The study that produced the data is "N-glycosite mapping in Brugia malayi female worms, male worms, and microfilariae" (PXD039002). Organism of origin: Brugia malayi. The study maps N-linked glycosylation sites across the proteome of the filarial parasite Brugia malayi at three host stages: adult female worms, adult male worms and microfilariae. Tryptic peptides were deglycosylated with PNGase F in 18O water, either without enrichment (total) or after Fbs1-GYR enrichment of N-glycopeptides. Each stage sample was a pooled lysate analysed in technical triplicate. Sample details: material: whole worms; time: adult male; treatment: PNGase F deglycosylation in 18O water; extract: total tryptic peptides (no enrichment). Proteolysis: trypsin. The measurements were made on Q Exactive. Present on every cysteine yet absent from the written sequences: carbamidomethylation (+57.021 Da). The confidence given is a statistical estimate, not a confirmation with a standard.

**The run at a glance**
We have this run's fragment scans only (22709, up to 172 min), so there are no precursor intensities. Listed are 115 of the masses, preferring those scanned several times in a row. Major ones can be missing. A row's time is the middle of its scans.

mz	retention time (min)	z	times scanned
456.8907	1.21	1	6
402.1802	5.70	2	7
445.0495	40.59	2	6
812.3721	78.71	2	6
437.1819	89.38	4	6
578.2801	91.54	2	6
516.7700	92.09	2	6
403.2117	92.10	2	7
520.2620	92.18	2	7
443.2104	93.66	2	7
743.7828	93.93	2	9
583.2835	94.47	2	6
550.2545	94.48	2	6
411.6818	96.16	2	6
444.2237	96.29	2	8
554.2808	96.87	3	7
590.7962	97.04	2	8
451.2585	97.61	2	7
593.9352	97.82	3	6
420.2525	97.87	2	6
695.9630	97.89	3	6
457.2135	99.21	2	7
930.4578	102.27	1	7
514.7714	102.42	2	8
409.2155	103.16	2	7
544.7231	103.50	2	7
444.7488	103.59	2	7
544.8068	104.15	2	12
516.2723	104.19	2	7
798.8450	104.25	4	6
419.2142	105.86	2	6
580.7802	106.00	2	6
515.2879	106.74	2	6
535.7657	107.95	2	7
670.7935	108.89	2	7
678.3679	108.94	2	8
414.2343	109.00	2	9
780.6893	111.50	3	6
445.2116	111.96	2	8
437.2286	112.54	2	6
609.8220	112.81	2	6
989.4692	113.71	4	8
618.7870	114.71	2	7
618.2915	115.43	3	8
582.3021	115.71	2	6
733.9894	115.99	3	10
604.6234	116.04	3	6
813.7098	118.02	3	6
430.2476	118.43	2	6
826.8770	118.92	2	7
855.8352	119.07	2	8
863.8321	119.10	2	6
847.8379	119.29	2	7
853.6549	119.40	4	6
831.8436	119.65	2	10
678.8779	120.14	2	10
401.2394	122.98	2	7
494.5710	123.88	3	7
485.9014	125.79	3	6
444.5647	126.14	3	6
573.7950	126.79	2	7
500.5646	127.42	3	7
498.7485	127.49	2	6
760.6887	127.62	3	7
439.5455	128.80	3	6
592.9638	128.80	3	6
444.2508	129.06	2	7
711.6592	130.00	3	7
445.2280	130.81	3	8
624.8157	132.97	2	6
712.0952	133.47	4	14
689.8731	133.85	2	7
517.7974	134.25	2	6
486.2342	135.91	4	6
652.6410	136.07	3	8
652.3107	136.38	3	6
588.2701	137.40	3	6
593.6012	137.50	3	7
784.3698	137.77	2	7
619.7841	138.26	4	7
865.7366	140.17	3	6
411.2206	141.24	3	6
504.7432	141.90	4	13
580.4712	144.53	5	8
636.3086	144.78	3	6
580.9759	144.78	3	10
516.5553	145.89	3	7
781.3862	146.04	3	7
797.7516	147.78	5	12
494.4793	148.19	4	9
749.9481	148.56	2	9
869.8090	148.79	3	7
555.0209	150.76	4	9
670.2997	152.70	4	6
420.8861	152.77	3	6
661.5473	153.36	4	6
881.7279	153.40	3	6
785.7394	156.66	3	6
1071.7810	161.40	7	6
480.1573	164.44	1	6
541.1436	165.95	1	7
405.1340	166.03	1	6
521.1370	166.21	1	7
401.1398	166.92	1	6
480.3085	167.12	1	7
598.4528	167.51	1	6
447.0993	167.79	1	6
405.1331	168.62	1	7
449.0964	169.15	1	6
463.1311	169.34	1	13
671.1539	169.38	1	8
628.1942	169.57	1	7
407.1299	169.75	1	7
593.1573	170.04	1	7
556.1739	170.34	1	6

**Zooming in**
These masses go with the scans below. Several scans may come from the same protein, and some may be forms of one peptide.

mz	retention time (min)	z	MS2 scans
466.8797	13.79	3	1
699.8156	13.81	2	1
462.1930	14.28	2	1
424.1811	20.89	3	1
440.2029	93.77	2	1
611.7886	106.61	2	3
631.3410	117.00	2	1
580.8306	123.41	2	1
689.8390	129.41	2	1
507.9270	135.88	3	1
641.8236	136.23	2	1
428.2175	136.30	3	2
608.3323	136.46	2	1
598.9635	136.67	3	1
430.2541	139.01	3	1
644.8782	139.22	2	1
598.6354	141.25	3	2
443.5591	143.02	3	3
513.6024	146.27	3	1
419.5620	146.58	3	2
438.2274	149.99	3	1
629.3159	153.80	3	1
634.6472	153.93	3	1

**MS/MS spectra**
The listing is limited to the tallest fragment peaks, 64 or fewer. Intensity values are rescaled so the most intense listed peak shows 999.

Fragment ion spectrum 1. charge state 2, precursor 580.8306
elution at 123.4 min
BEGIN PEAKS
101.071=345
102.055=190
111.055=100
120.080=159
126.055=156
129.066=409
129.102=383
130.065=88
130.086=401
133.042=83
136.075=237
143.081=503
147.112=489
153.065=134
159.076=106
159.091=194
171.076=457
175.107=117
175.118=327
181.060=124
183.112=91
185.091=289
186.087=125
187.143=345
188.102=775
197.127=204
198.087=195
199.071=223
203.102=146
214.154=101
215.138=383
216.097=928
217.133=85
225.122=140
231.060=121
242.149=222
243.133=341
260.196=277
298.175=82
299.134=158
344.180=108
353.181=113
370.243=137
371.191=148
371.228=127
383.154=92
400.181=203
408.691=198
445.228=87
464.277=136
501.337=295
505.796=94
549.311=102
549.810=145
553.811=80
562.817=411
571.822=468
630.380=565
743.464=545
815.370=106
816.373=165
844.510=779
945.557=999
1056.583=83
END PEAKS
First choice: NTTTIELQIK (99%)
Ions assigned: 147.112 is y1, 260.196 is y2, 501.337 is y4, 630.380 is y5, 743.464 is y6, 844.510 is y7, 945.557 is y8, 216.097 is b2, 129.102 is y1-H2O, 130.086 is y1-NH3, 370.243 is y3-H2O, 371.228 is y3-NH3, 464.277 is y8-H2O^2+, 198.087 is b2-H2O, 199.071 is b2-NH3, 299.134 is b3-H2O, 400.181 is b4-H2O, 188.102 is a2, 571.822 is parent-H2O^2+, 175.107 is int(TT-CO), 185.091 is int(TT-H2O), 187.143 is int(TI-CO), 197.127 is int(TI-H2O), 203.102 is int(TT), 214.154 is int(LQ-CO), 215.138 is int(TI), 225.122 is int(IE-H2O), 242.149 is int(LQ), 243.133 is int(IE), 344.180 is int(TIE), 353.181 is int(ELQ-H2O), 371.191 is int(ELQ), 445.228 is int(TTIE), 101.071 is imm(Q), 102.055 is imm(E)

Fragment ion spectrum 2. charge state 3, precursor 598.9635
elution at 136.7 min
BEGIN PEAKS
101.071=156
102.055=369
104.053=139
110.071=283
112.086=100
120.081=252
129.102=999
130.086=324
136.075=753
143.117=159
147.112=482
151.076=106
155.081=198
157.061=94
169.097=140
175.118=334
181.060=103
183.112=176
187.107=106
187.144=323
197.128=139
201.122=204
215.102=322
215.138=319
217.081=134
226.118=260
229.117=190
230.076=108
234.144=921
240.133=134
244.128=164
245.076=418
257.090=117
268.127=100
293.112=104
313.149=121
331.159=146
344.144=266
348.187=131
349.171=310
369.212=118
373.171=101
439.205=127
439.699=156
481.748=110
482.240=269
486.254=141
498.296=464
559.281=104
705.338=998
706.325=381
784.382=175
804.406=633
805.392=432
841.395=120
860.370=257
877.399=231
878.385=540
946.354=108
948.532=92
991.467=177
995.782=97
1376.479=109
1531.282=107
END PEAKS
First choice: IDKEYNN[+0.9840]IVDELNSK (55%); else IDKEYN[+0.9840]NIVDELNSK (40%)
Ions assigned for the leading candidate: 147.112 is y1, 234.144 is y2, 348.187 is y3, 705.338 is y6, 804.406 is y7, 841.395 is y14^2+, 229.117 is b2, 486.254 is b4, 878.385 is b7, 439.699 is b7^2+, 991.467 is b8, 129.102 is y1-H2O, 130.086 is y1-NH3, 331.159 is y3-NH3, 860.370 is b7-H2O, 201.122 is a2, 344.144 is int(VDE), 373.171 is int(DKE), 102.055 is imm(E), 136.075 is imm(Y)

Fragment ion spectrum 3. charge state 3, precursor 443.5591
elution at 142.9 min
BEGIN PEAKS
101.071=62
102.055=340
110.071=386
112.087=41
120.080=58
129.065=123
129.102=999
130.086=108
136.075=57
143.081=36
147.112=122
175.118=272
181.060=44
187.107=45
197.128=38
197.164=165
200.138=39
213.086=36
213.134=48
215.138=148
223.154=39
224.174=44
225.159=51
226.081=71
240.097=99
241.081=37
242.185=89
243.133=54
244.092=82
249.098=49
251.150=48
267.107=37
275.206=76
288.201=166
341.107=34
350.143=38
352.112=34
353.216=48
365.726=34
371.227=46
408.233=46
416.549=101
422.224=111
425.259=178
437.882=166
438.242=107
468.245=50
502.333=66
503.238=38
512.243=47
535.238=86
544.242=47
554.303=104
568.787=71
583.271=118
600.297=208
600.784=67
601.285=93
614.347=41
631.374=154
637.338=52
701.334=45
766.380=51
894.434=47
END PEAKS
First choice: KLEQEM[+15.9949]EHIR (99%)
Ions assigned: 175.118 is y1, 288.201 is y2, 425.259 is y3, 213.134 is y3^2+, 554.303 is y4, 701.334 is y5, 544.242 is y8^2+, 600.784 is y9^2+, 242.185 is b2, 371.227 is b3, 408.233 is y3-NH3, 637.338 is y5-CH4SO, 766.380 is y6-CH4SO, 894.434 is y7-CH4SO, 512.243 is y8-CH4SO^2+, 535.238 is y8-H2O^2+, 568.787 is y9-CH4SO^2+, 224.174 is b2-H2O, 225.159 is b2-NH3, 353.216 is b3-H2O, 422.224 is parent-CH4SO^3+, 437.882 is parent-NH3^3+, 101.071 is imm(Q), 102.055 is imm(E), 110.071 is imm(H), 112.087 is imm(R-NH3), 601.285 is y9^2+ M+1

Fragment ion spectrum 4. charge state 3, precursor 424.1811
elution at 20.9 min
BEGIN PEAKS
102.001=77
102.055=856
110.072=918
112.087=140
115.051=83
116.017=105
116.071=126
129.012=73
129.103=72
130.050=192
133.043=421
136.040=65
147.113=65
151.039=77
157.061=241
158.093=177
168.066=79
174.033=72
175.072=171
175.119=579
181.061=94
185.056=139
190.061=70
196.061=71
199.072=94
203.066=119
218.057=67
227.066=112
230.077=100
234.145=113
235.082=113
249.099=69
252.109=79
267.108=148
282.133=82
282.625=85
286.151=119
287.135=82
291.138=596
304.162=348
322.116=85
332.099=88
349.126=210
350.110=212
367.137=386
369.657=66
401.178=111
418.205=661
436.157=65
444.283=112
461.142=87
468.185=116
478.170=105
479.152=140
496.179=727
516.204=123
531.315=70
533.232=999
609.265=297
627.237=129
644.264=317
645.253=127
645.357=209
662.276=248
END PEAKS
First choice: DNHELEDNER (99%)
Ions assigned: 175.119 is y1, 304.162 is y2, 418.205 is y3, 533.232 is y4, 662.276 is y5, 230.077 is b2, 367.137 is b3, 496.179 is b4, 609.265 is b5, 369.657 is b6^2+, 158.093 is y1-NH3, 286.151 is y2-H2O, 287.135 is y2-NH3, 401.178 is y3-NH3, 516.204 is y4-NH3, 644.264 is y5-H2O, 645.253 is y5-NH3, 349.126 is b3-H2O, 350.110 is b3-NH3, 478.170 is b4-H2O, 479.152 is b4-NH3, 468.185 is a4, 249.099 is int(HE-H2O), 252.109 is int(NH), 267.108 is int(HE), 102.055 is imm(E), 110.072 is imm(H), 112.087 is imm(R-NH3)

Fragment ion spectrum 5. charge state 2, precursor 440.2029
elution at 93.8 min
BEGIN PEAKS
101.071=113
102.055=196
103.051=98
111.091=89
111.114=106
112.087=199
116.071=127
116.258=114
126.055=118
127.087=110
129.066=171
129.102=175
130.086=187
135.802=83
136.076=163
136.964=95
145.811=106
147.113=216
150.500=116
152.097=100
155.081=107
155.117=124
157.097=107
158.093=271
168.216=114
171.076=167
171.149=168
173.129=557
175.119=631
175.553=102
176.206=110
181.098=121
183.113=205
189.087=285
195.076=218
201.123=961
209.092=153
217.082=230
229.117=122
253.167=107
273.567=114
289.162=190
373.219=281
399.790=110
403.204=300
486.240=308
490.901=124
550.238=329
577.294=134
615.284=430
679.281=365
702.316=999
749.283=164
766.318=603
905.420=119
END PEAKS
First choice: LSEM[+15.9949]NNR (99%)
Ions assigned: 175.119 is y1, 289.162 is y2, 403.204 is y3, 550.238 is y4, 679.281 is y5, 766.318 is y6, 201.123 is b2, 158.093 is y1-NH3, 486.240 is y4-CH4SO, 615.284 is y5-CH4SO, 702.316 is y6-CH4SO, 749.283 is y6-NH3, 183.113 is b2-H2O, 173.129 is a2, 102.055 is imm(E), 112.087 is imm(R-NH3)

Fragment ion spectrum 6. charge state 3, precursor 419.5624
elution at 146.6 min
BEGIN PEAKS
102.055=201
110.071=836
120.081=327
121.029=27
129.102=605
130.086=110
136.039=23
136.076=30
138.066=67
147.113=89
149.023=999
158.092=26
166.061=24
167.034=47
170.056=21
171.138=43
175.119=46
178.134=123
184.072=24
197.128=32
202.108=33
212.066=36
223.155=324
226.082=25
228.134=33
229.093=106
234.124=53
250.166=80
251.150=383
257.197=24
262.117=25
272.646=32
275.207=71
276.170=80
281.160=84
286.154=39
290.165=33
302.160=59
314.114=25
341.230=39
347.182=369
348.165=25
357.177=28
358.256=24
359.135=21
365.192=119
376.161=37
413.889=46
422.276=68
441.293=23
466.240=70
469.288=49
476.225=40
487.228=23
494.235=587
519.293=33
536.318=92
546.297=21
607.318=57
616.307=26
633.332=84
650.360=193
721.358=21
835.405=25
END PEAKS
First choice: HLNEINNFKK (99%)
Ions assigned: 147.113 is y1, 275.207 is y2, 422.276 is y3, 536.318 is y4, 650.360 is y5, 251.150 is b2, 365.192 is b3, 494.235 is b4, 607.318 is b5, 721.358 is b6, 835.405 is b7, 129.102 is y1-H2O, 130.086 is y1-NH3, 257.197 is y2-H2O, 519.293 is y4-NH3, 633.332 is y5-NH3, 347.182 is b3-H2O, 348.165 is b3-NH3, 476.225 is b4-H2O, 223.155 is a2, 466.240 is a4, 413.889 is parent-NH3^3+, 228.134 is int(LN), 229.093 is int(NN), 234.124 is int(NF-CO), 262.117 is int(NF), 276.170 is int(FK), 357.177 is int(LNE), 376.161 is int(NNF), 102.055 is imm(E), 110.071 is imm(H), 120.081 is imm(F)

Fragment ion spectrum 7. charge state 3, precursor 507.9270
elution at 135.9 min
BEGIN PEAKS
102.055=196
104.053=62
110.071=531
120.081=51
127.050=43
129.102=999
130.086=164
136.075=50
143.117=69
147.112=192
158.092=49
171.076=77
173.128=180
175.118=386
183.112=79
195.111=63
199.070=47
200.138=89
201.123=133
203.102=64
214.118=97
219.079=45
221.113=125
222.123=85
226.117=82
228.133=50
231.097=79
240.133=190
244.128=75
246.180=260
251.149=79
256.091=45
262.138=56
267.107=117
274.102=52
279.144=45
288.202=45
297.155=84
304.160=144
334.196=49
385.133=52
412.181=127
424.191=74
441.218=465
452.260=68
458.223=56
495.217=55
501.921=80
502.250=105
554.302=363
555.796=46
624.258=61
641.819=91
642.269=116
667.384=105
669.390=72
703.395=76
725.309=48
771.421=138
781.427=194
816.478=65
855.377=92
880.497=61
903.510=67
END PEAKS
First choice: [-17.0265]-QKGDTEVNLLHER (99%)
Ions assigned: 175.118 is y1, 304.160 is y2, 441.218 is y3, 221.113 is y3^2+, 554.302 is y4, 667.384 is y5, 334.196 is y5^2+, 781.427 is y6, 880.497 is y7, 555.796 is y9^2+, 641.819 is y11^2+, 240.133 is b2, 297.155 is b3, 412.181 is b4, 642.269 is b6, 855.377 is b8, 158.092 is y1-NH3, 424.191 is y3-NH3, 222.123 is b2-H2O, 279.144 is b3-H2O, 495.217 is b5-H2O, 624.258 is b6-H2O, 501.921 is parent-H2O^3+, 502.250 is parent-NH3^3+, 200.138 is int(NL-CO), 203.102 is int(TE-CO), 214.118 is int(VN), 228.133 is int(NL), 231.097 is int(TE), 251.149 is int(LH), 256.091 is int(GDT-H2O), 267.107 is int(HE), 274.102 is int(GDT), 102.055 is imm(E), 110.071 is imm(H)
Probably mixed in: LSIDKVDVK/2 at m/z 508.80, with 147.112 is y1, 201.123 is b2, 246.180 is y2, 703.395 is y6, 771.421 is b7, 816.478 is y7, 903.510 is y8

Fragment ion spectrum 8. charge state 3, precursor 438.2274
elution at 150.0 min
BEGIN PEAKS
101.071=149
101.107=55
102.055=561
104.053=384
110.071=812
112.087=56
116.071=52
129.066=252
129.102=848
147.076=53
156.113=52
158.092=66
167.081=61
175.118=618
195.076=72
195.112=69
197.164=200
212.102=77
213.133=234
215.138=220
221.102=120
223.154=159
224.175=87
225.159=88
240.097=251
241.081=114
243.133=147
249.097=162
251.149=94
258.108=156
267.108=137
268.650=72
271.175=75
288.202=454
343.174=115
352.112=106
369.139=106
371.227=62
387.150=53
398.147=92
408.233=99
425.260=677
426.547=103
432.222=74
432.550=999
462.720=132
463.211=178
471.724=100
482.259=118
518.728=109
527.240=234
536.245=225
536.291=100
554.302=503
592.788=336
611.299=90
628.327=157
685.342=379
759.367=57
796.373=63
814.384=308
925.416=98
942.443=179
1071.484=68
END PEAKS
Compared with scan 3, the neutral mass is about 16.00 Da lighter. The peaks in common include that scan's b3, y1, y2, y3, y3^2+ and y4. Shifted by that mass, divided by the ion's charge: that scan's y5 to 685.342, y8^2+ to 536.245, y9^2+ to 592.788.
First choice: KLEQEMEHIR (99%)
Ions assigned: 175.118 is y1, 288.202 is y2, 425.260 is y3, 213.133 is y3^2+, 554.302 is y4, 685.342 is y5, 343.174 is y5^2+, 814.384 is y6, 942.443 is y7, 471.724 is y7^2+, 1071.484 is y8, 536.245 is y8^2+, 592.788 is y9^2+, 371.227 is b3, 628.327 is b5, 759.367 is b6, 158.092 is y1-NH3, 271.175 is y2-NH3, 408.233 is y3-NH3, 536.291 is y4-H2O, 268.650 is y4-H2O^2+, 796.373 is y6-H2O, 925.416 is y7-NH3, 462.720 is y7-H2O^2+, 463.211 is y7-NH3^2+, 527.240 is y8-H2O^2+, 224.175 is b2-H2O, 225.159 is b2-NH3, 482.259 is b4-NH3, 611.299 is b5-NH3, 101.107 is a1, 432.222 is parent-H2O^3+, 432.550 is parent-NH3^3+, 215.138 is int(LE-CO), 223.154 is int(HI-CO), 240.097 is int(EQ-H2O), 243.133 is int(LE), 249.097 is int(EH-H2O), 251.149 is int(HI), 258.108 is int(EQ), 267.108 is int(EH), 369.139 is int(EQE-H2O), 387.150 is int(EQE), 398.147 is int(MEH), 101.071 is imm(Q), 102.055 is imm(E), 104.053 is imm(M), 110.071 is imm(H), 112.087 is imm(R-NH3)

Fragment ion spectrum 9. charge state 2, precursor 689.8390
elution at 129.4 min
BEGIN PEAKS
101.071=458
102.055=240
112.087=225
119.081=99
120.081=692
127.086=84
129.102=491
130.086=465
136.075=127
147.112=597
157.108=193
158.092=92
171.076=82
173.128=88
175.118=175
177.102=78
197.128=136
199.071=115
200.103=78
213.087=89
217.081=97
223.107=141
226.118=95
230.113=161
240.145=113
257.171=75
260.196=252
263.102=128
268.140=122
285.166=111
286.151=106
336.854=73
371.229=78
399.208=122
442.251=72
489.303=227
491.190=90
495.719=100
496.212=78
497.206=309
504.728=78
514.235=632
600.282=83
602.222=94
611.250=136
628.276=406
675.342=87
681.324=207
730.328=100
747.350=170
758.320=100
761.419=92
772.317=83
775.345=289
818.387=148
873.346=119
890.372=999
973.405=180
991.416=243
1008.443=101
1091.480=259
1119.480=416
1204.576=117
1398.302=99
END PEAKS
First choice: RQNDNFDTQLK (99%)
Ions assigned: 147.112 is y1, 260.196 is y2, 489.303 is y4, 285.166 is b2, 399.208 is b3, 514.235 is b4, 628.276 is b5, 775.345 is b6, 890.372 is b7, 991.416 is b8, 496.212 is b8^2+, 1119.480 is b9, 129.102 is y1-H2O, 130.086 is y1-NH3, 371.229 is y3-NH3, 268.140 is b2-NH3, 497.206 is b4-NH3, 611.250 is b5-NH3, 758.320 is b6-NH3, 873.346 is b7-NH3, 973.405 is b8-H2O, 257.171 is a2, 600.282 is a5, 747.350 is a6, 1091.480 is a9, 681.324 is parent-NH3^2+, 199.071 is int(DT-H2O), 217.081 is int(DT), 230.113 is int(TQ), 263.102 is int(FD), 491.190 is int(NDNF), 101.071 is imm(Q), 112.087 is imm(R-NH3), 120.081 is imm(F)

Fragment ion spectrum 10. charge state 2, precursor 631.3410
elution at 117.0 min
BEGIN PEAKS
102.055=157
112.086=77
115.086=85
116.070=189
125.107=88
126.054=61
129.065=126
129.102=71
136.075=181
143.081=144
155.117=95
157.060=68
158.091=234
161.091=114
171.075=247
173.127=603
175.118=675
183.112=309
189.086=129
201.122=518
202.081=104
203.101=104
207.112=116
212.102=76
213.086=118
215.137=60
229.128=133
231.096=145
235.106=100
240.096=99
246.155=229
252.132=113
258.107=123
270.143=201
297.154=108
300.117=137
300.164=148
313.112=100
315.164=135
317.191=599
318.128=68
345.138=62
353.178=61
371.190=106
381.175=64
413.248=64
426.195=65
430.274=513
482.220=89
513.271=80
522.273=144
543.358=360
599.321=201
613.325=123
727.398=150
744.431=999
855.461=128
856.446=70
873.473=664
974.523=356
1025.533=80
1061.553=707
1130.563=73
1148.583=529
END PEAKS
First choice: LSSTENSLIAAR (99%)
Ions assigned: 175.118 is y1, 246.155 is y2, 317.191 is y3, 430.274 is y4, 543.358 is y5, 744.431 is y7, 873.473 is y8, 974.523 is y9, 1061.553 is y10, 1148.583 is y11, 201.122 is b2, 158.091 is y1-NH3, 229.128 is y2-NH3, 300.164 is y3-NH3, 413.248 is y4-NH3, 727.398 is y7-NH3, 855.461 is y8-H2O, 856.446 is y8-NH3, 522.273 is y10-H2O^2+, 1130.563 is y11-H2O, 183.112 is b2-H2O, 270.143 is b3-H2O, 371.190 is b4-H2O, 173.127 is a2, 115.086 is int(AA-CO), 143.081 is int(AA), 161.091 is int(ST-CO), 171.075 is int(ST-H2O), 189.086 is int(ST), 202.081 is int(NS), 203.101 is int(TE-CO), 213.086 is int(TE-H2O), 231.096 is int(TE), 297.154 is int(NSL-H2O), 300.117 is int(STE-H2O), 315.164 is int(NSL), 318.128 is int(STE), 345.138 is int(TEN), 102.055 is imm(E), 112.086 is imm(R-NH3)

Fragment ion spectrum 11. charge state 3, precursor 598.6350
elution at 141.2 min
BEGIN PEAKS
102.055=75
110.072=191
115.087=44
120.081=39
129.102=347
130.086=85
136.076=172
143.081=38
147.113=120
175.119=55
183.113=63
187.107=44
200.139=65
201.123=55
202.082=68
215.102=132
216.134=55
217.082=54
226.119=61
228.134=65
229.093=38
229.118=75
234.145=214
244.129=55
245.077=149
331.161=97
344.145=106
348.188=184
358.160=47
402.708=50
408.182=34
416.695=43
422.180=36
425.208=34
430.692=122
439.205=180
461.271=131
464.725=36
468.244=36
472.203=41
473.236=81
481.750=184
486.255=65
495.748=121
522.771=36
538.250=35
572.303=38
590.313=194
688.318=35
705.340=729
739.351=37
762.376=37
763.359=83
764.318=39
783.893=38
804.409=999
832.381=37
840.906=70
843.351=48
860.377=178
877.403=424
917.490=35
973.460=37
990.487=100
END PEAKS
First choice: IDKEYNNIVDELNSK (99%)
Ions assigned: 147.113 is y1, 234.145 is y2, 348.188 is y3, 461.271 is y4, 590.313 is y5, 705.340 is y6, 804.409 is y7, 402.708 is y7^2+, 917.490 is y8, 840.906 is y14^2+, 229.118 is b2, 486.255 is b4, 763.359 is b6, 877.403 is b7, 439.205 is b7^2+, 990.487 is b8, 495.748 is b8^2+, 129.102 is y1-H2O, 130.086 is y1-NH3, 216.134 is y2-H2O, 331.161 is y3-NH3, 572.303 is y5-H2O, 688.318 is y6-NH3, 468.244 is b4-H2O, 860.377 is b7-NH3, 430.692 is b7-NH3^2+, 973.460 is b8-NH3, 201.123 is a2, 187.107 is int(VD-CO), 200.139 is int(NI-CO), 202.082 is int(NS), 215.102 is int(VD), 217.082 is int(DE-CO), 228.134 is int(NI), 229.093 is int(NN), 244.129 is int(DK), 245.077 is int(DE), 344.145 is int(VDE), 358.160 is int(DEL), 472.203 is int(DELN), 102.055 is imm(E), 136.076 is imm(Y)

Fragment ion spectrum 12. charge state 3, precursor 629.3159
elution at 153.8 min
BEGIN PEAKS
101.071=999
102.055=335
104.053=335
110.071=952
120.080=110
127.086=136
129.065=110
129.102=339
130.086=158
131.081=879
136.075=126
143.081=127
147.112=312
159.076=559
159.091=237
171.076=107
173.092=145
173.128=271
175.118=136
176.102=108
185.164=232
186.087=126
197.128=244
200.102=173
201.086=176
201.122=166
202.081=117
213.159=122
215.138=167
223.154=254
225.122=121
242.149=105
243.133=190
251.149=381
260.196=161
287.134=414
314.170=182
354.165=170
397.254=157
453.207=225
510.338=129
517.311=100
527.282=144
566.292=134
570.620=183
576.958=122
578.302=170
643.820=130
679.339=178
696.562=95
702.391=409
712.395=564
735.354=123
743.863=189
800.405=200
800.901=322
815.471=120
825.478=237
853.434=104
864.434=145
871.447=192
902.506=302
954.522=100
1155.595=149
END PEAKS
First choice: SAQLEAMSNELSDLHIK (99%)
Ions assigned: 147.112 is y1, 260.196 is y2, 397.254 is y3, 510.338 is y4, 712.395 is y6, 825.478 is y7, 954.522 is y8, 1155.595 is y10, 578.302 is y10^2+, 643.820 is y11^2+, 679.339 is y12^2+, 743.863 is y13^2+, 800.405 is y14^2+, 864.434 is y15^2+, 159.076 is b2, 287.134 is b3, 129.102 is y1-H2O, 130.086 is y1-NH3, 735.354 is y13-NH3^2+, 131.081 is a2, 173.092 is int(EA-CO), 173.128 is int(LS-CO), 200.102 is int(AQ), 201.086 is int(EA), 201.122 is int(LS), 202.081 is int(SN), 215.138 is int(LE-CO), 223.154 is int(LH-CO), 225.122 is int(LE-H2O), 242.149 is int(QL), 243.133 is int(LE), 251.149 is int(LH), 314.170 is int(LEA), 453.207 is int(SDLH), 101.071 is imm(Q), 102.055 is imm(E), 104.053 is imm(M), 110.071 is imm(H), 800.901 is y14^2+ M+1

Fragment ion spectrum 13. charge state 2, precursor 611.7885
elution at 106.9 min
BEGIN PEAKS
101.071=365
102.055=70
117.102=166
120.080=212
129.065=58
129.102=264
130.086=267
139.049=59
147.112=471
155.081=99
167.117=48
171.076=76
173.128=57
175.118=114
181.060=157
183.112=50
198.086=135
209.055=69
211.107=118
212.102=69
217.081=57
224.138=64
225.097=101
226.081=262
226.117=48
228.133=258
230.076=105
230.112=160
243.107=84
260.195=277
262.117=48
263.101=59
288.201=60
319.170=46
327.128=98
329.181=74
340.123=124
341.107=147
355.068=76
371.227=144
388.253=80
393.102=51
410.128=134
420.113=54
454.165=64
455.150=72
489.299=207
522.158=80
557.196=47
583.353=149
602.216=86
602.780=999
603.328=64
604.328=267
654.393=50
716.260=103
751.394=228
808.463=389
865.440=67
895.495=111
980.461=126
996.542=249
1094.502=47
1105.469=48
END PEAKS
Compared with scan 9, this peptide measures about 156.10 Da lighter. Shared peaks include that scan's y1, y2 and y4. Shifted by that mass: scan 9's b3 to 243.107 (b2 here).
First choice: QNDNFDTQLK (99%)
Ions assigned: 147.112 is y1, 260.195 is y2, 388.253 is y3, 489.299 is y4, 604.328 is y5, 751.394 is y6, 865.440 is y7, 980.461 is y8, 1094.502 is y9, 243.107 is b2, 129.102 is y1-H2O, 130.086 is y1-NH3, 371.227 is y3-NH3, 225.097 is b2-H2O, 226.081 is b2-NH3, 340.123 is b3-H2O, 341.107 is b3-NH3, 454.165 is b4-H2O, 455.150 is b4-NH3, 602.216 is b5-NH3, 716.260 is b6-H2O, 101.071 is a1, 602.780 is parent-H2O^2+, 212.102 is int(TQ-H2O), 217.081 is int(DT), 230.076 is int(ND), 230.112 is int(TQ), 262.117 is int(NF), 263.101 is int(FD), 120.080 is imm(F)
Probably mixed in: VQTSPGAPPTLR/2 at m/z 612.34, with 175.118 is y1, 228.133 is b2, 288.201 is y2, 329.181 is b3, 583.353 is y5, 654.393 is y6, 808.463 is y8, 895.495 is y9, 996.542 is y10

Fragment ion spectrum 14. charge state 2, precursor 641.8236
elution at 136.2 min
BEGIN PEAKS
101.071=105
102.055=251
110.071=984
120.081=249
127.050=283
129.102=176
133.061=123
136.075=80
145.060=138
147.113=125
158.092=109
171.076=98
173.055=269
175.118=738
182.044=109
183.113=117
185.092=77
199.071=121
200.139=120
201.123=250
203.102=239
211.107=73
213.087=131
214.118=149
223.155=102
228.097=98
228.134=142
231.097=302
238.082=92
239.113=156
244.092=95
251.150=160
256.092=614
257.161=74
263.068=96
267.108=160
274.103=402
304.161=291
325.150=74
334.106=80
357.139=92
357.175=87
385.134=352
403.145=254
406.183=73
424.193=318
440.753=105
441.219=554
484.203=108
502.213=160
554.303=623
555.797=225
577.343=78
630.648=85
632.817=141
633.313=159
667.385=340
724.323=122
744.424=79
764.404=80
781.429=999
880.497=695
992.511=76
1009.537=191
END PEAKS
Against scan 7, the neutral mass is about 239.13 Da lighter. Recurring here: that scan's y1, y2, y3, y4, y5, y6, y7 and y9^2+. Moved by the same mass: scan 7's b4 to 173.055 (b2 here), b6 to 403.145 (b4 here).
First choice: GDTEVNLLHER (99%)
Ions assigned: 175.118 is y1, 304.161 is y2, 441.219 is y3, 554.303 is y4, 667.385 is y5, 781.429 is y6, 880.497 is y7, 440.753 is y7^2+, 1009.537 is y8, 555.797 is y9^2+, 173.055 is b2, 274.103 is b3, 403.145 is b4, 502.213 is b5, 158.092 is y1-NH3, 424.193 is y3-NH3, 764.404 is y6-NH3, 992.511 is y8-NH3, 256.092 is b3-H2O, 385.134 is b4-H2O, 484.203 is b5-H2O, 145.060 is a2, 632.817 is parent-H2O^2+, 633.313 is parent-NH3^2+, 200.139 is int(NL-CO), 203.102 is int(TE-CO), 213.087 is int(TE-H2O), 214.118 is int(VN), 223.155 is int(LH-CO), 228.134 is int(NL), 231.097 is int(TE), 239.113 is int(HE-CO), 251.150 is int(LH), 267.108 is int(HE), 102.055 is imm(E), 110.071 is imm(H)

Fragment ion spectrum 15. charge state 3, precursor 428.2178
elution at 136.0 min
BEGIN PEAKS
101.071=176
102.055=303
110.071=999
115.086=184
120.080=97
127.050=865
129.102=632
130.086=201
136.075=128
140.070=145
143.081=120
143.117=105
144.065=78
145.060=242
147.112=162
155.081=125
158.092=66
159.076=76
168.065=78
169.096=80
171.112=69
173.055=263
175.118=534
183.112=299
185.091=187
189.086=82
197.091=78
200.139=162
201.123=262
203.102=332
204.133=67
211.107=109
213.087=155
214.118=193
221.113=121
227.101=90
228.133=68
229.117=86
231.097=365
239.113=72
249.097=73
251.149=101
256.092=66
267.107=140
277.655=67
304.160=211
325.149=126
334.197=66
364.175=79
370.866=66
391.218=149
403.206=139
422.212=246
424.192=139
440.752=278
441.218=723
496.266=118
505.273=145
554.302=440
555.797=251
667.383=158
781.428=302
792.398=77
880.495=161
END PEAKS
The same neutral mass as scan 14, at another charge and at about the same time. Recurring here: that scan's y2, y3, y4, y5, y6, y7, y7^2+ and y9^2+.
First choice: GDTEVNLLHER (99%)
Ions assigned: 175.118 is y1, 304.160 is y2, 441.218 is y3, 221.113 is y3^2+, 554.302 is y4, 277.655 is y4^2+, 667.383 is y5, 334.197 is y5^2+, 781.428 is y6, 391.218 is y6^2+, 880.495 is y7, 440.752 is y7^2+, 505.273 is y8^2+, 555.797 is y9^2+, 370.866 is y9^3+, 173.055 is b2, 158.092 is y1-NH3, 424.192 is y3-NH3, 496.266 is y8-H2O^2+, 256.092 is b3-H2O, 145.060 is a2, 422.212 is parent-H2O^3+, 200.139 is int(NL-CO), 201.123 is int(EV-CO), 203.102 is int(TE-CO), 211.107 is int(EV-H2O), 213.087 is int(TE-H2O), 214.118 is int(VN), 228.133 is int(NL), 229.117 is int(EV), 231.097 is int(TE), 239.113 is int(HE-CO), 249.097 is int(HE-H2O), 251.149 is int(LH), 267.107 is int(HE), 102.055 is imm(E), 110.071 is imm(H)

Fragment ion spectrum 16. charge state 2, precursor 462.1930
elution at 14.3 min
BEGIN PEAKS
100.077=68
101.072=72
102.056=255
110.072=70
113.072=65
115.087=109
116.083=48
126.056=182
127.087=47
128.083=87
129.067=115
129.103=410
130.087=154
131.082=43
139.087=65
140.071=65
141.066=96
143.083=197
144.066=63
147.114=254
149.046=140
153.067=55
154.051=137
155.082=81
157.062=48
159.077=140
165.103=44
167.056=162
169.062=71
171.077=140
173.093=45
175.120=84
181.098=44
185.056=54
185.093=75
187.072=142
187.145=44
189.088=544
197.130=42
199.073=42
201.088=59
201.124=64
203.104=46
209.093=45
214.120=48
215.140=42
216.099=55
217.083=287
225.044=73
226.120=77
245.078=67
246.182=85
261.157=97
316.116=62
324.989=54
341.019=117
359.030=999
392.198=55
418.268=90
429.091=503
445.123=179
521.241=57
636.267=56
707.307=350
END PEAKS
First choice: SEADEMNK (99%)
Ions assigned: 147.114 is y1, 261.157 is y2, 392.198 is y3, 521.241 is y4, 636.267 is y5, 707.307 is y6, 217.083 is b2, 129.103 is y1-H2O, 130.087 is y1-NH3, 199.073 is b2-H2O, 189.088 is a2, 316.116 is int(EAD), 102.056 is imm(E)

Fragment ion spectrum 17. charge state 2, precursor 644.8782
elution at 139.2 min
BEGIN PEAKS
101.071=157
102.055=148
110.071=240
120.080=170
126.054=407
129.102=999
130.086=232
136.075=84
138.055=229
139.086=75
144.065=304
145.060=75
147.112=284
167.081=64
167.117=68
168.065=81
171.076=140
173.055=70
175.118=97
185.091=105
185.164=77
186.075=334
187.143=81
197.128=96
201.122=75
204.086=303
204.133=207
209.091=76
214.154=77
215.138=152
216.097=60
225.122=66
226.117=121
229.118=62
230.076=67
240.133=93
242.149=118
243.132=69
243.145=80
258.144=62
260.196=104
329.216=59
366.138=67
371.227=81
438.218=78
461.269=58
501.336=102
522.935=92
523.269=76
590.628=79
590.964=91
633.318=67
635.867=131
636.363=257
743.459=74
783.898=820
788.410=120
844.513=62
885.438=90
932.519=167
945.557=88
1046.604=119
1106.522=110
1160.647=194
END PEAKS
Compared with scan 1, this peptide measures about 128.10 Da heavier. The peaks in common include scan 1's y1, y2, y4, y6, y7 and y8.
First choice: KNTTTIELQIK (99%)
Ions assigned: 147.112 is y1, 260.196 is y2, 501.336 is y4, 743.459 is y6, 844.513 is y7, 945.557 is y8, 1046.604 is y9, 1160.647 is y10, 243.145 is b2, 788.410 is b7, 129.102 is y1-H2O, 130.086 is y1-NH3, 371.227 is y3-NH3, 226.117 is b2-NH3, 635.867 is parent-H2O^2+, 636.363 is parent-NH3^2+, 101.071 is imm(Q), 102.055 is imm(E)

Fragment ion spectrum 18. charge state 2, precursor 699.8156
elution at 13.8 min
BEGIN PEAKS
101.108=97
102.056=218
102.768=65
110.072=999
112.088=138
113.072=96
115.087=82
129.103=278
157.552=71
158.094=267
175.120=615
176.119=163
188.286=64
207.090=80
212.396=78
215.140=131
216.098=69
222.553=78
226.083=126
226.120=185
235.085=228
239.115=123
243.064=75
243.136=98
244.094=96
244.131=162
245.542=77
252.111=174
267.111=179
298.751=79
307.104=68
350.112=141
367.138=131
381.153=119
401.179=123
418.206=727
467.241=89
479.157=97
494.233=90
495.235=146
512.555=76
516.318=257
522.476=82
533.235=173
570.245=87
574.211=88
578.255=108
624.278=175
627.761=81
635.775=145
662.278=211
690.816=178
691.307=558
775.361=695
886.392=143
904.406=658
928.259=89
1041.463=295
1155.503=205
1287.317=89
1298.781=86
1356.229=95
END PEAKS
Against scan 4, the neutral mass is about 128.10 Da heavier. Recurring here: that scan's y1, y3, y4 and y5. Moved by the same mass: scan 4's b3 to 495.235 (b4 here), b4 to 624.278 (b5 here).
First choice: KDNHELEDNER (99%)
Ions assigned: 175.120 is y1, 418.206 is y3, 533.235 is y4, 662.278 is y5, 775.361 is y6, 904.406 is y7, 1041.463 is y8, 1155.503 is y9, 578.255 is y9^2+, 635.775 is y10^2+, 244.131 is b2, 495.235 is b4, 624.278 is b5, 158.094 is y1-NH3, 401.179 is y3-NH3, 886.392 is y7-H2O, 226.120 is b2-H2O, 101.108 is a1, 467.241 is a4, 690.816 is parent-H2O^2+, 691.307 is parent-NH3^2+, 215.140 is int(EL-CO), 216.098 is int(NE-CO), 226.083 is int(NE-H2O), 239.115 is int(HE-CO), 243.136 is int(EL), 244.094 is int(NE), 252.111 is int(NH), 267.111 is int(HE), 367.138 is int(DNH), 381.153 is int(NHE), 102.056 is imm(E), 110.072 is imm(H), 112.088 is imm(R-NH3)

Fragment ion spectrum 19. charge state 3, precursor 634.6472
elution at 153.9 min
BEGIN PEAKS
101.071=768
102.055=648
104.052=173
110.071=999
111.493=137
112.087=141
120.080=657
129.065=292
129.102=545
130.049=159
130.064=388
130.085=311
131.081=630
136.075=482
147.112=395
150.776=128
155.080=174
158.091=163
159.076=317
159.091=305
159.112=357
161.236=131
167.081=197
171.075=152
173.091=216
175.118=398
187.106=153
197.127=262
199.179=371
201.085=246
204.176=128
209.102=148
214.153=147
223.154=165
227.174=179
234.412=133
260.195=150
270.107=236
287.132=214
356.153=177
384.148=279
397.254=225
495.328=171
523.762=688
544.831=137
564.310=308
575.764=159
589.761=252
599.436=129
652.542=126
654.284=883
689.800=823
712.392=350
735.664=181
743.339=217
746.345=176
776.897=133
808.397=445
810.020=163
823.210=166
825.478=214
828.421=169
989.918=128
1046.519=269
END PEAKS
Compared with scan 12, this peptide measures about 15.99 Da heavier. Shared peaks include scan 12's b2, b3, y1, y2, y3, y6 and y7. Moved by the same mass, divided by the ion's charge: that scan's y14^2+ to 808.397.
First choice: SAQLEAM[+15.9949]SNELSDLHIK (90%)
Ions assigned: 147.112 is y1, 260.195 is y2, 397.254 is y3, 712.392 is y6, 825.478 is y7, 808.397 is y14^2+, 159.076 is b2, 287.132 is b3, 129.102 is y1-H2O, 130.085 is y1-NH3, 743.339 is y13-NH3^2+, 270.107 is b3-NH3, 131.081 is a2, 101.071 is imm(Q), 102.055 is imm(E), 104.052 is imm(M), 110.071 is imm(H)

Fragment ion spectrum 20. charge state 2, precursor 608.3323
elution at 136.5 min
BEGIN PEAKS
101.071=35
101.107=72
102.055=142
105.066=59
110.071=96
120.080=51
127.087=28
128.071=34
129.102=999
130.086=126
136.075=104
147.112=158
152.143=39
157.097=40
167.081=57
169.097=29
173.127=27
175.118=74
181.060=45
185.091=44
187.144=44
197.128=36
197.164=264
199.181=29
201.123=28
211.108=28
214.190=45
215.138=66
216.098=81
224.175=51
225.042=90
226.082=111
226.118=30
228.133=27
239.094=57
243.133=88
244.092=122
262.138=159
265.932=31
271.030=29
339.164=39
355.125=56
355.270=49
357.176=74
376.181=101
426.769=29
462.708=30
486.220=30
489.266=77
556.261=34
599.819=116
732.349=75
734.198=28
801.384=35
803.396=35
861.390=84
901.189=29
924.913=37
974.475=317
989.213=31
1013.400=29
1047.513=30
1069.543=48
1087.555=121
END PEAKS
First choice: KILENELNDK (99%)
Ions assigned: 147.112 is y1, 262.138 is y2, 376.181 is y3, 489.266 is y4, 732.349 is y6, 861.390 is y7, 974.475 is y8, 1087.555 is y9, 355.270 is b3, 1069.543 is b9, 129.102 is y1-H2O, 130.086 is y1-NH3, 224.175 is b2-H2O, 101.107 is a1, 214.190 is a2, 599.819 is parent-NH3^2+, 339.164 is int(LEN-H2O), 357.176 is int(LEN), 486.220 is int(LENE), 102.055 is imm(E)

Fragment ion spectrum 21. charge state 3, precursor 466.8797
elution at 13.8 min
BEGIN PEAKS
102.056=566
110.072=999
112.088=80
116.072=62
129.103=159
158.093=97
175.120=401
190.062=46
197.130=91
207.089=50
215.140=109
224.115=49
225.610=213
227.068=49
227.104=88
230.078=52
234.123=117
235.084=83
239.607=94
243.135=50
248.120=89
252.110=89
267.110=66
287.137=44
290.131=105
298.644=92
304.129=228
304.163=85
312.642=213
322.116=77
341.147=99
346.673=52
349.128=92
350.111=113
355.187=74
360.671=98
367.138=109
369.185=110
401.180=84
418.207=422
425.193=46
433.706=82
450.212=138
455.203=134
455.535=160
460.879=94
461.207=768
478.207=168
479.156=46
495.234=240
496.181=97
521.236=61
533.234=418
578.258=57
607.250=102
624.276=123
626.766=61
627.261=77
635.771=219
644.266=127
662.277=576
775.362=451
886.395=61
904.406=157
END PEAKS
Same neutral mass as scan 18, in a different charge state and at about the same time. The peaks in common include scan 18's y1, y3, y4, y5, y6, y7, y9^2+ and y10^2+.
First choice: KDNHELEDNER (99%)
Ions assigned: 175.120 is y1, 304.163 is y2, 418.207 is y3, 533.234 is y4, 662.277 is y5, 775.362 is y6, 904.406 is y7, 521.236 is y8^2+, 578.258 is y9^2+, 635.771 is y10^2+, 495.234 is b4, 248.120 is b4^2+, 624.276 is b5, 312.642 is b5^2+, 369.185 is b6^2+, 433.706 is b7^2+, 158.093 is y1-NH3, 287.137 is y2-NH3, 401.180 is y3-NH3, 644.266 is y5-H2O, 886.395 is y7-H2O, 626.766 is y10-H2O^2+, 627.261 is y10-NH3^2+, 227.104 is b2-NH3, 341.147 is b3-NH3, 478.207 is b4-NH3, 239.607 is b4-NH3^2+, 607.250 is b5-NH3, 304.129 is b5-NH3^2+, 360.671 is b6-NH3^2+, 425.193 is b7-NH3^2+, 460.879 is parent-H2O^3+, 461.207 is parent-NH3^3+, 215.140 is int(EL-CO), 224.115 is int(NH-CO), 230.078 is int(DN), 243.135 is int(EL), 252.110 is int(NH), 267.110 is int(HE), 367.138 is int(DNH), 496.181 is int(DNHE), 102.056 is imm(E), 110.072 is imm(H), 112.088 is imm(R-NH3)

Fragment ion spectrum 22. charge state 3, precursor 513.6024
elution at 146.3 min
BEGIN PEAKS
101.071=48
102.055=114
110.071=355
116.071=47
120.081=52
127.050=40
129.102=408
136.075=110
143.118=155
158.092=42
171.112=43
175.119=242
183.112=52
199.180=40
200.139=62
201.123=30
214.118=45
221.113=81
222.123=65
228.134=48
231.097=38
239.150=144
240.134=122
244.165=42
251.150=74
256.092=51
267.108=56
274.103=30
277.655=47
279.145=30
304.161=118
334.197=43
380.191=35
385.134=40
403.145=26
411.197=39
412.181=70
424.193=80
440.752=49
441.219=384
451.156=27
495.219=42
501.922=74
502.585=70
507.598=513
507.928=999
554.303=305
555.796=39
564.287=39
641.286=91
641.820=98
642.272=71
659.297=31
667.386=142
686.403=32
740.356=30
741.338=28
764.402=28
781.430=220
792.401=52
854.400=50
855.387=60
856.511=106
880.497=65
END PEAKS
Compared with scan 7, this peptide measures about 17.03 Da heavier. Recurring here: that scan's y3^2+, y4, y5, y5^2+, y6, y7, y9^2+ and y11^2+. Moved by the same mass: that scan's b6 to 659.297.
First choice: QKGDTEVNLLHER (99%)
Ions assigned: 175.119 is y1, 304.161 is y2, 441.219 is y3, 221.113 is y3^2+, 554.303 is y4, 277.655 is y4^2+, 667.386 is y5, 334.197 is y5^2+, 781.430 is y6, 880.497 is y7, 440.752 is y7^2+, 555.796 is y9^2+, 641.820 is y11^2+, 659.297 is b6, 158.092 is y1-NH3, 424.193 is y3-NH3, 764.402 is y6-NH3, 239.150 is b2-H2O, 240.134 is b2-NH3, 120.081 is b2-H2O^2+, 411.197 is b4-H2O, 412.181 is b4-NH3, 641.286 is b6-H2O, 642.272 is b6-NH3, 740.356 is b7-H2O, 741.338 is b7-NH3, 854.400 is b8-H2O, 855.387 is b8-NH3, 101.071 is a1, 507.598 is parent-H2O^3+, 507.928 is parent-NH3^3+, 200.139 is int(NL-CO), 214.118 is int(VN), 228.134 is int(NL), 231.097 is int(TE), 251.150 is int(LH), 256.092 is int(GDT-H2O), 267.108 is int(HE), 274.103 is int(GDT), 380.191 is int(LHE), 403.145 is int(GDTE), 102.055 is imm(E), 110.071 is imm(H)

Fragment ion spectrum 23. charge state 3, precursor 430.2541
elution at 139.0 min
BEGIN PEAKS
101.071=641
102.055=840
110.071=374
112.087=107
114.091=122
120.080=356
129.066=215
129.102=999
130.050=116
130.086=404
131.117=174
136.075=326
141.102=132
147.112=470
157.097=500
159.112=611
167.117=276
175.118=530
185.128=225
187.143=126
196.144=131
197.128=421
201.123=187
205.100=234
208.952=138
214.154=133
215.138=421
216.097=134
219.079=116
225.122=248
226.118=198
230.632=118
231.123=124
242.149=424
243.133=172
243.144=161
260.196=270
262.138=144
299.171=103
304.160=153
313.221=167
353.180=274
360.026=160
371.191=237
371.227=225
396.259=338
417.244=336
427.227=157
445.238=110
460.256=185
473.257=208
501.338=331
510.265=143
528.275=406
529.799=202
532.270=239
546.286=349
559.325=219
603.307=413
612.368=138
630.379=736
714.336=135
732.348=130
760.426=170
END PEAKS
The same neutral mass as scan 17, at another charge and at about the same time. Shared peaks include scan 17's b2, y1, y2 and y4.
First choice: KNTTTIELQIK (99%)
Ions assigned: 147.112 is y1, 260.196 is y2, 501.338 is y4, 630.379 is y5, 243.144 is b2, 445.238 is b4, 546.286 is b5, 129.102 is y1-H2O, 130.086 is y1-NH3, 371.227 is y3-NH3, 612.368 is y5-H2O, 226.118 is b2-NH3, 427.227 is b4-H2O, 528.275 is b5-H2O, 353.180 is int(ELQ-H2O), 371.191 is int(ELQ), 101.071 is imm(Q), 102.055 is imm(E)
Probably mixed in: KLAM[+15.9949]VEADLER/3 at m/z 430.90, with 175.118 is y1, 304.160 is y2, 313.221 is b3, 417.244 is y3, 460.256 is b4, 532.270 is y4, 559.325 is b5, 603.307 is y5, 732.348 is y6

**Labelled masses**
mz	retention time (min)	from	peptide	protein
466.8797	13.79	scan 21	KDNHELEDNER	Bma-lfi-1.1
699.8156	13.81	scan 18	KDNHELEDNER	Bma-lfi-1.1
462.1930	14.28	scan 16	SEADEMNK	Bma-lfi-1.1
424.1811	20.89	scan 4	DNHELEDNER	Bma-lfi-1.1
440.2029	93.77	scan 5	LSEM[+15.9949]NNR	Bma-lfi-1.1
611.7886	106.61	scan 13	QNDNFDTQLK	Bma-lfi-1.1
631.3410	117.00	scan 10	LSSTENSLIAAR	Bma-lfi-1.1
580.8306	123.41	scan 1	NTTTIELQIK	Bma-lfi-1.1
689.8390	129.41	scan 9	RQNDNFDTQLK	Bma-lfi-1.1
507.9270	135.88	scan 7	[-17.0265]-QKGDTEVNLLHER	Bma-lfi-1.1
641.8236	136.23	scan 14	GDTEVNLLHER	Bma-lfi-1.1
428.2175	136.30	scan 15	GDTEVNLLHER	Bma-lfi-1.1
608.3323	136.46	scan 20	KILENELNDK	Bma-lfi-1.1
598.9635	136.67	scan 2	IDKEYNN[+0.9840]IVDELNSK (site uncertain)	Bma-lfi-1.1
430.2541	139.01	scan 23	KNTTTIELQIK	Bma-lfi-1.1
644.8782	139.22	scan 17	KNTTTIELQIK	Bma-lfi-1.1
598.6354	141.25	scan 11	IDKEYNNIVDELNSK	Bma-lfi-1.1
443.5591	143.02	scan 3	KLEQEM[+15.9949]EHIR	Bma-lfi-1.1
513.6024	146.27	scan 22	QKGDTEVNLLHER	Bma-lfi-1.1
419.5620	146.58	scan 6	HLNEINNFKK	Bma-lfi-1.1
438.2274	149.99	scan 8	KLEQEMEHIR	Bma-lfi-1.1
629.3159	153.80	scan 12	SAQLEAMSNELSDLHIK	Bma-lfi-1.1
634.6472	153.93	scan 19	SAQLEAM[+15.9949]SNELSDLHIK	Bma-lfi-1.1

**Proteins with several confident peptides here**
- Scans 1, 2, 3, 4, 5, 6, 7, 8, 9, 10, 11, 12, 13, 14, 15, 16, 17, 18, 19, 20, 21, 22 and 23: 16 peptides of Major antigen, putative (Bma-lfi-1.1, A0A4E9FCT2). These scans cover residues 564-571, 576-590, 599-625, 631-641, 685-694, 708-718, 724-735, 741-747, 760-772 and 775-795 of its 2029 residues.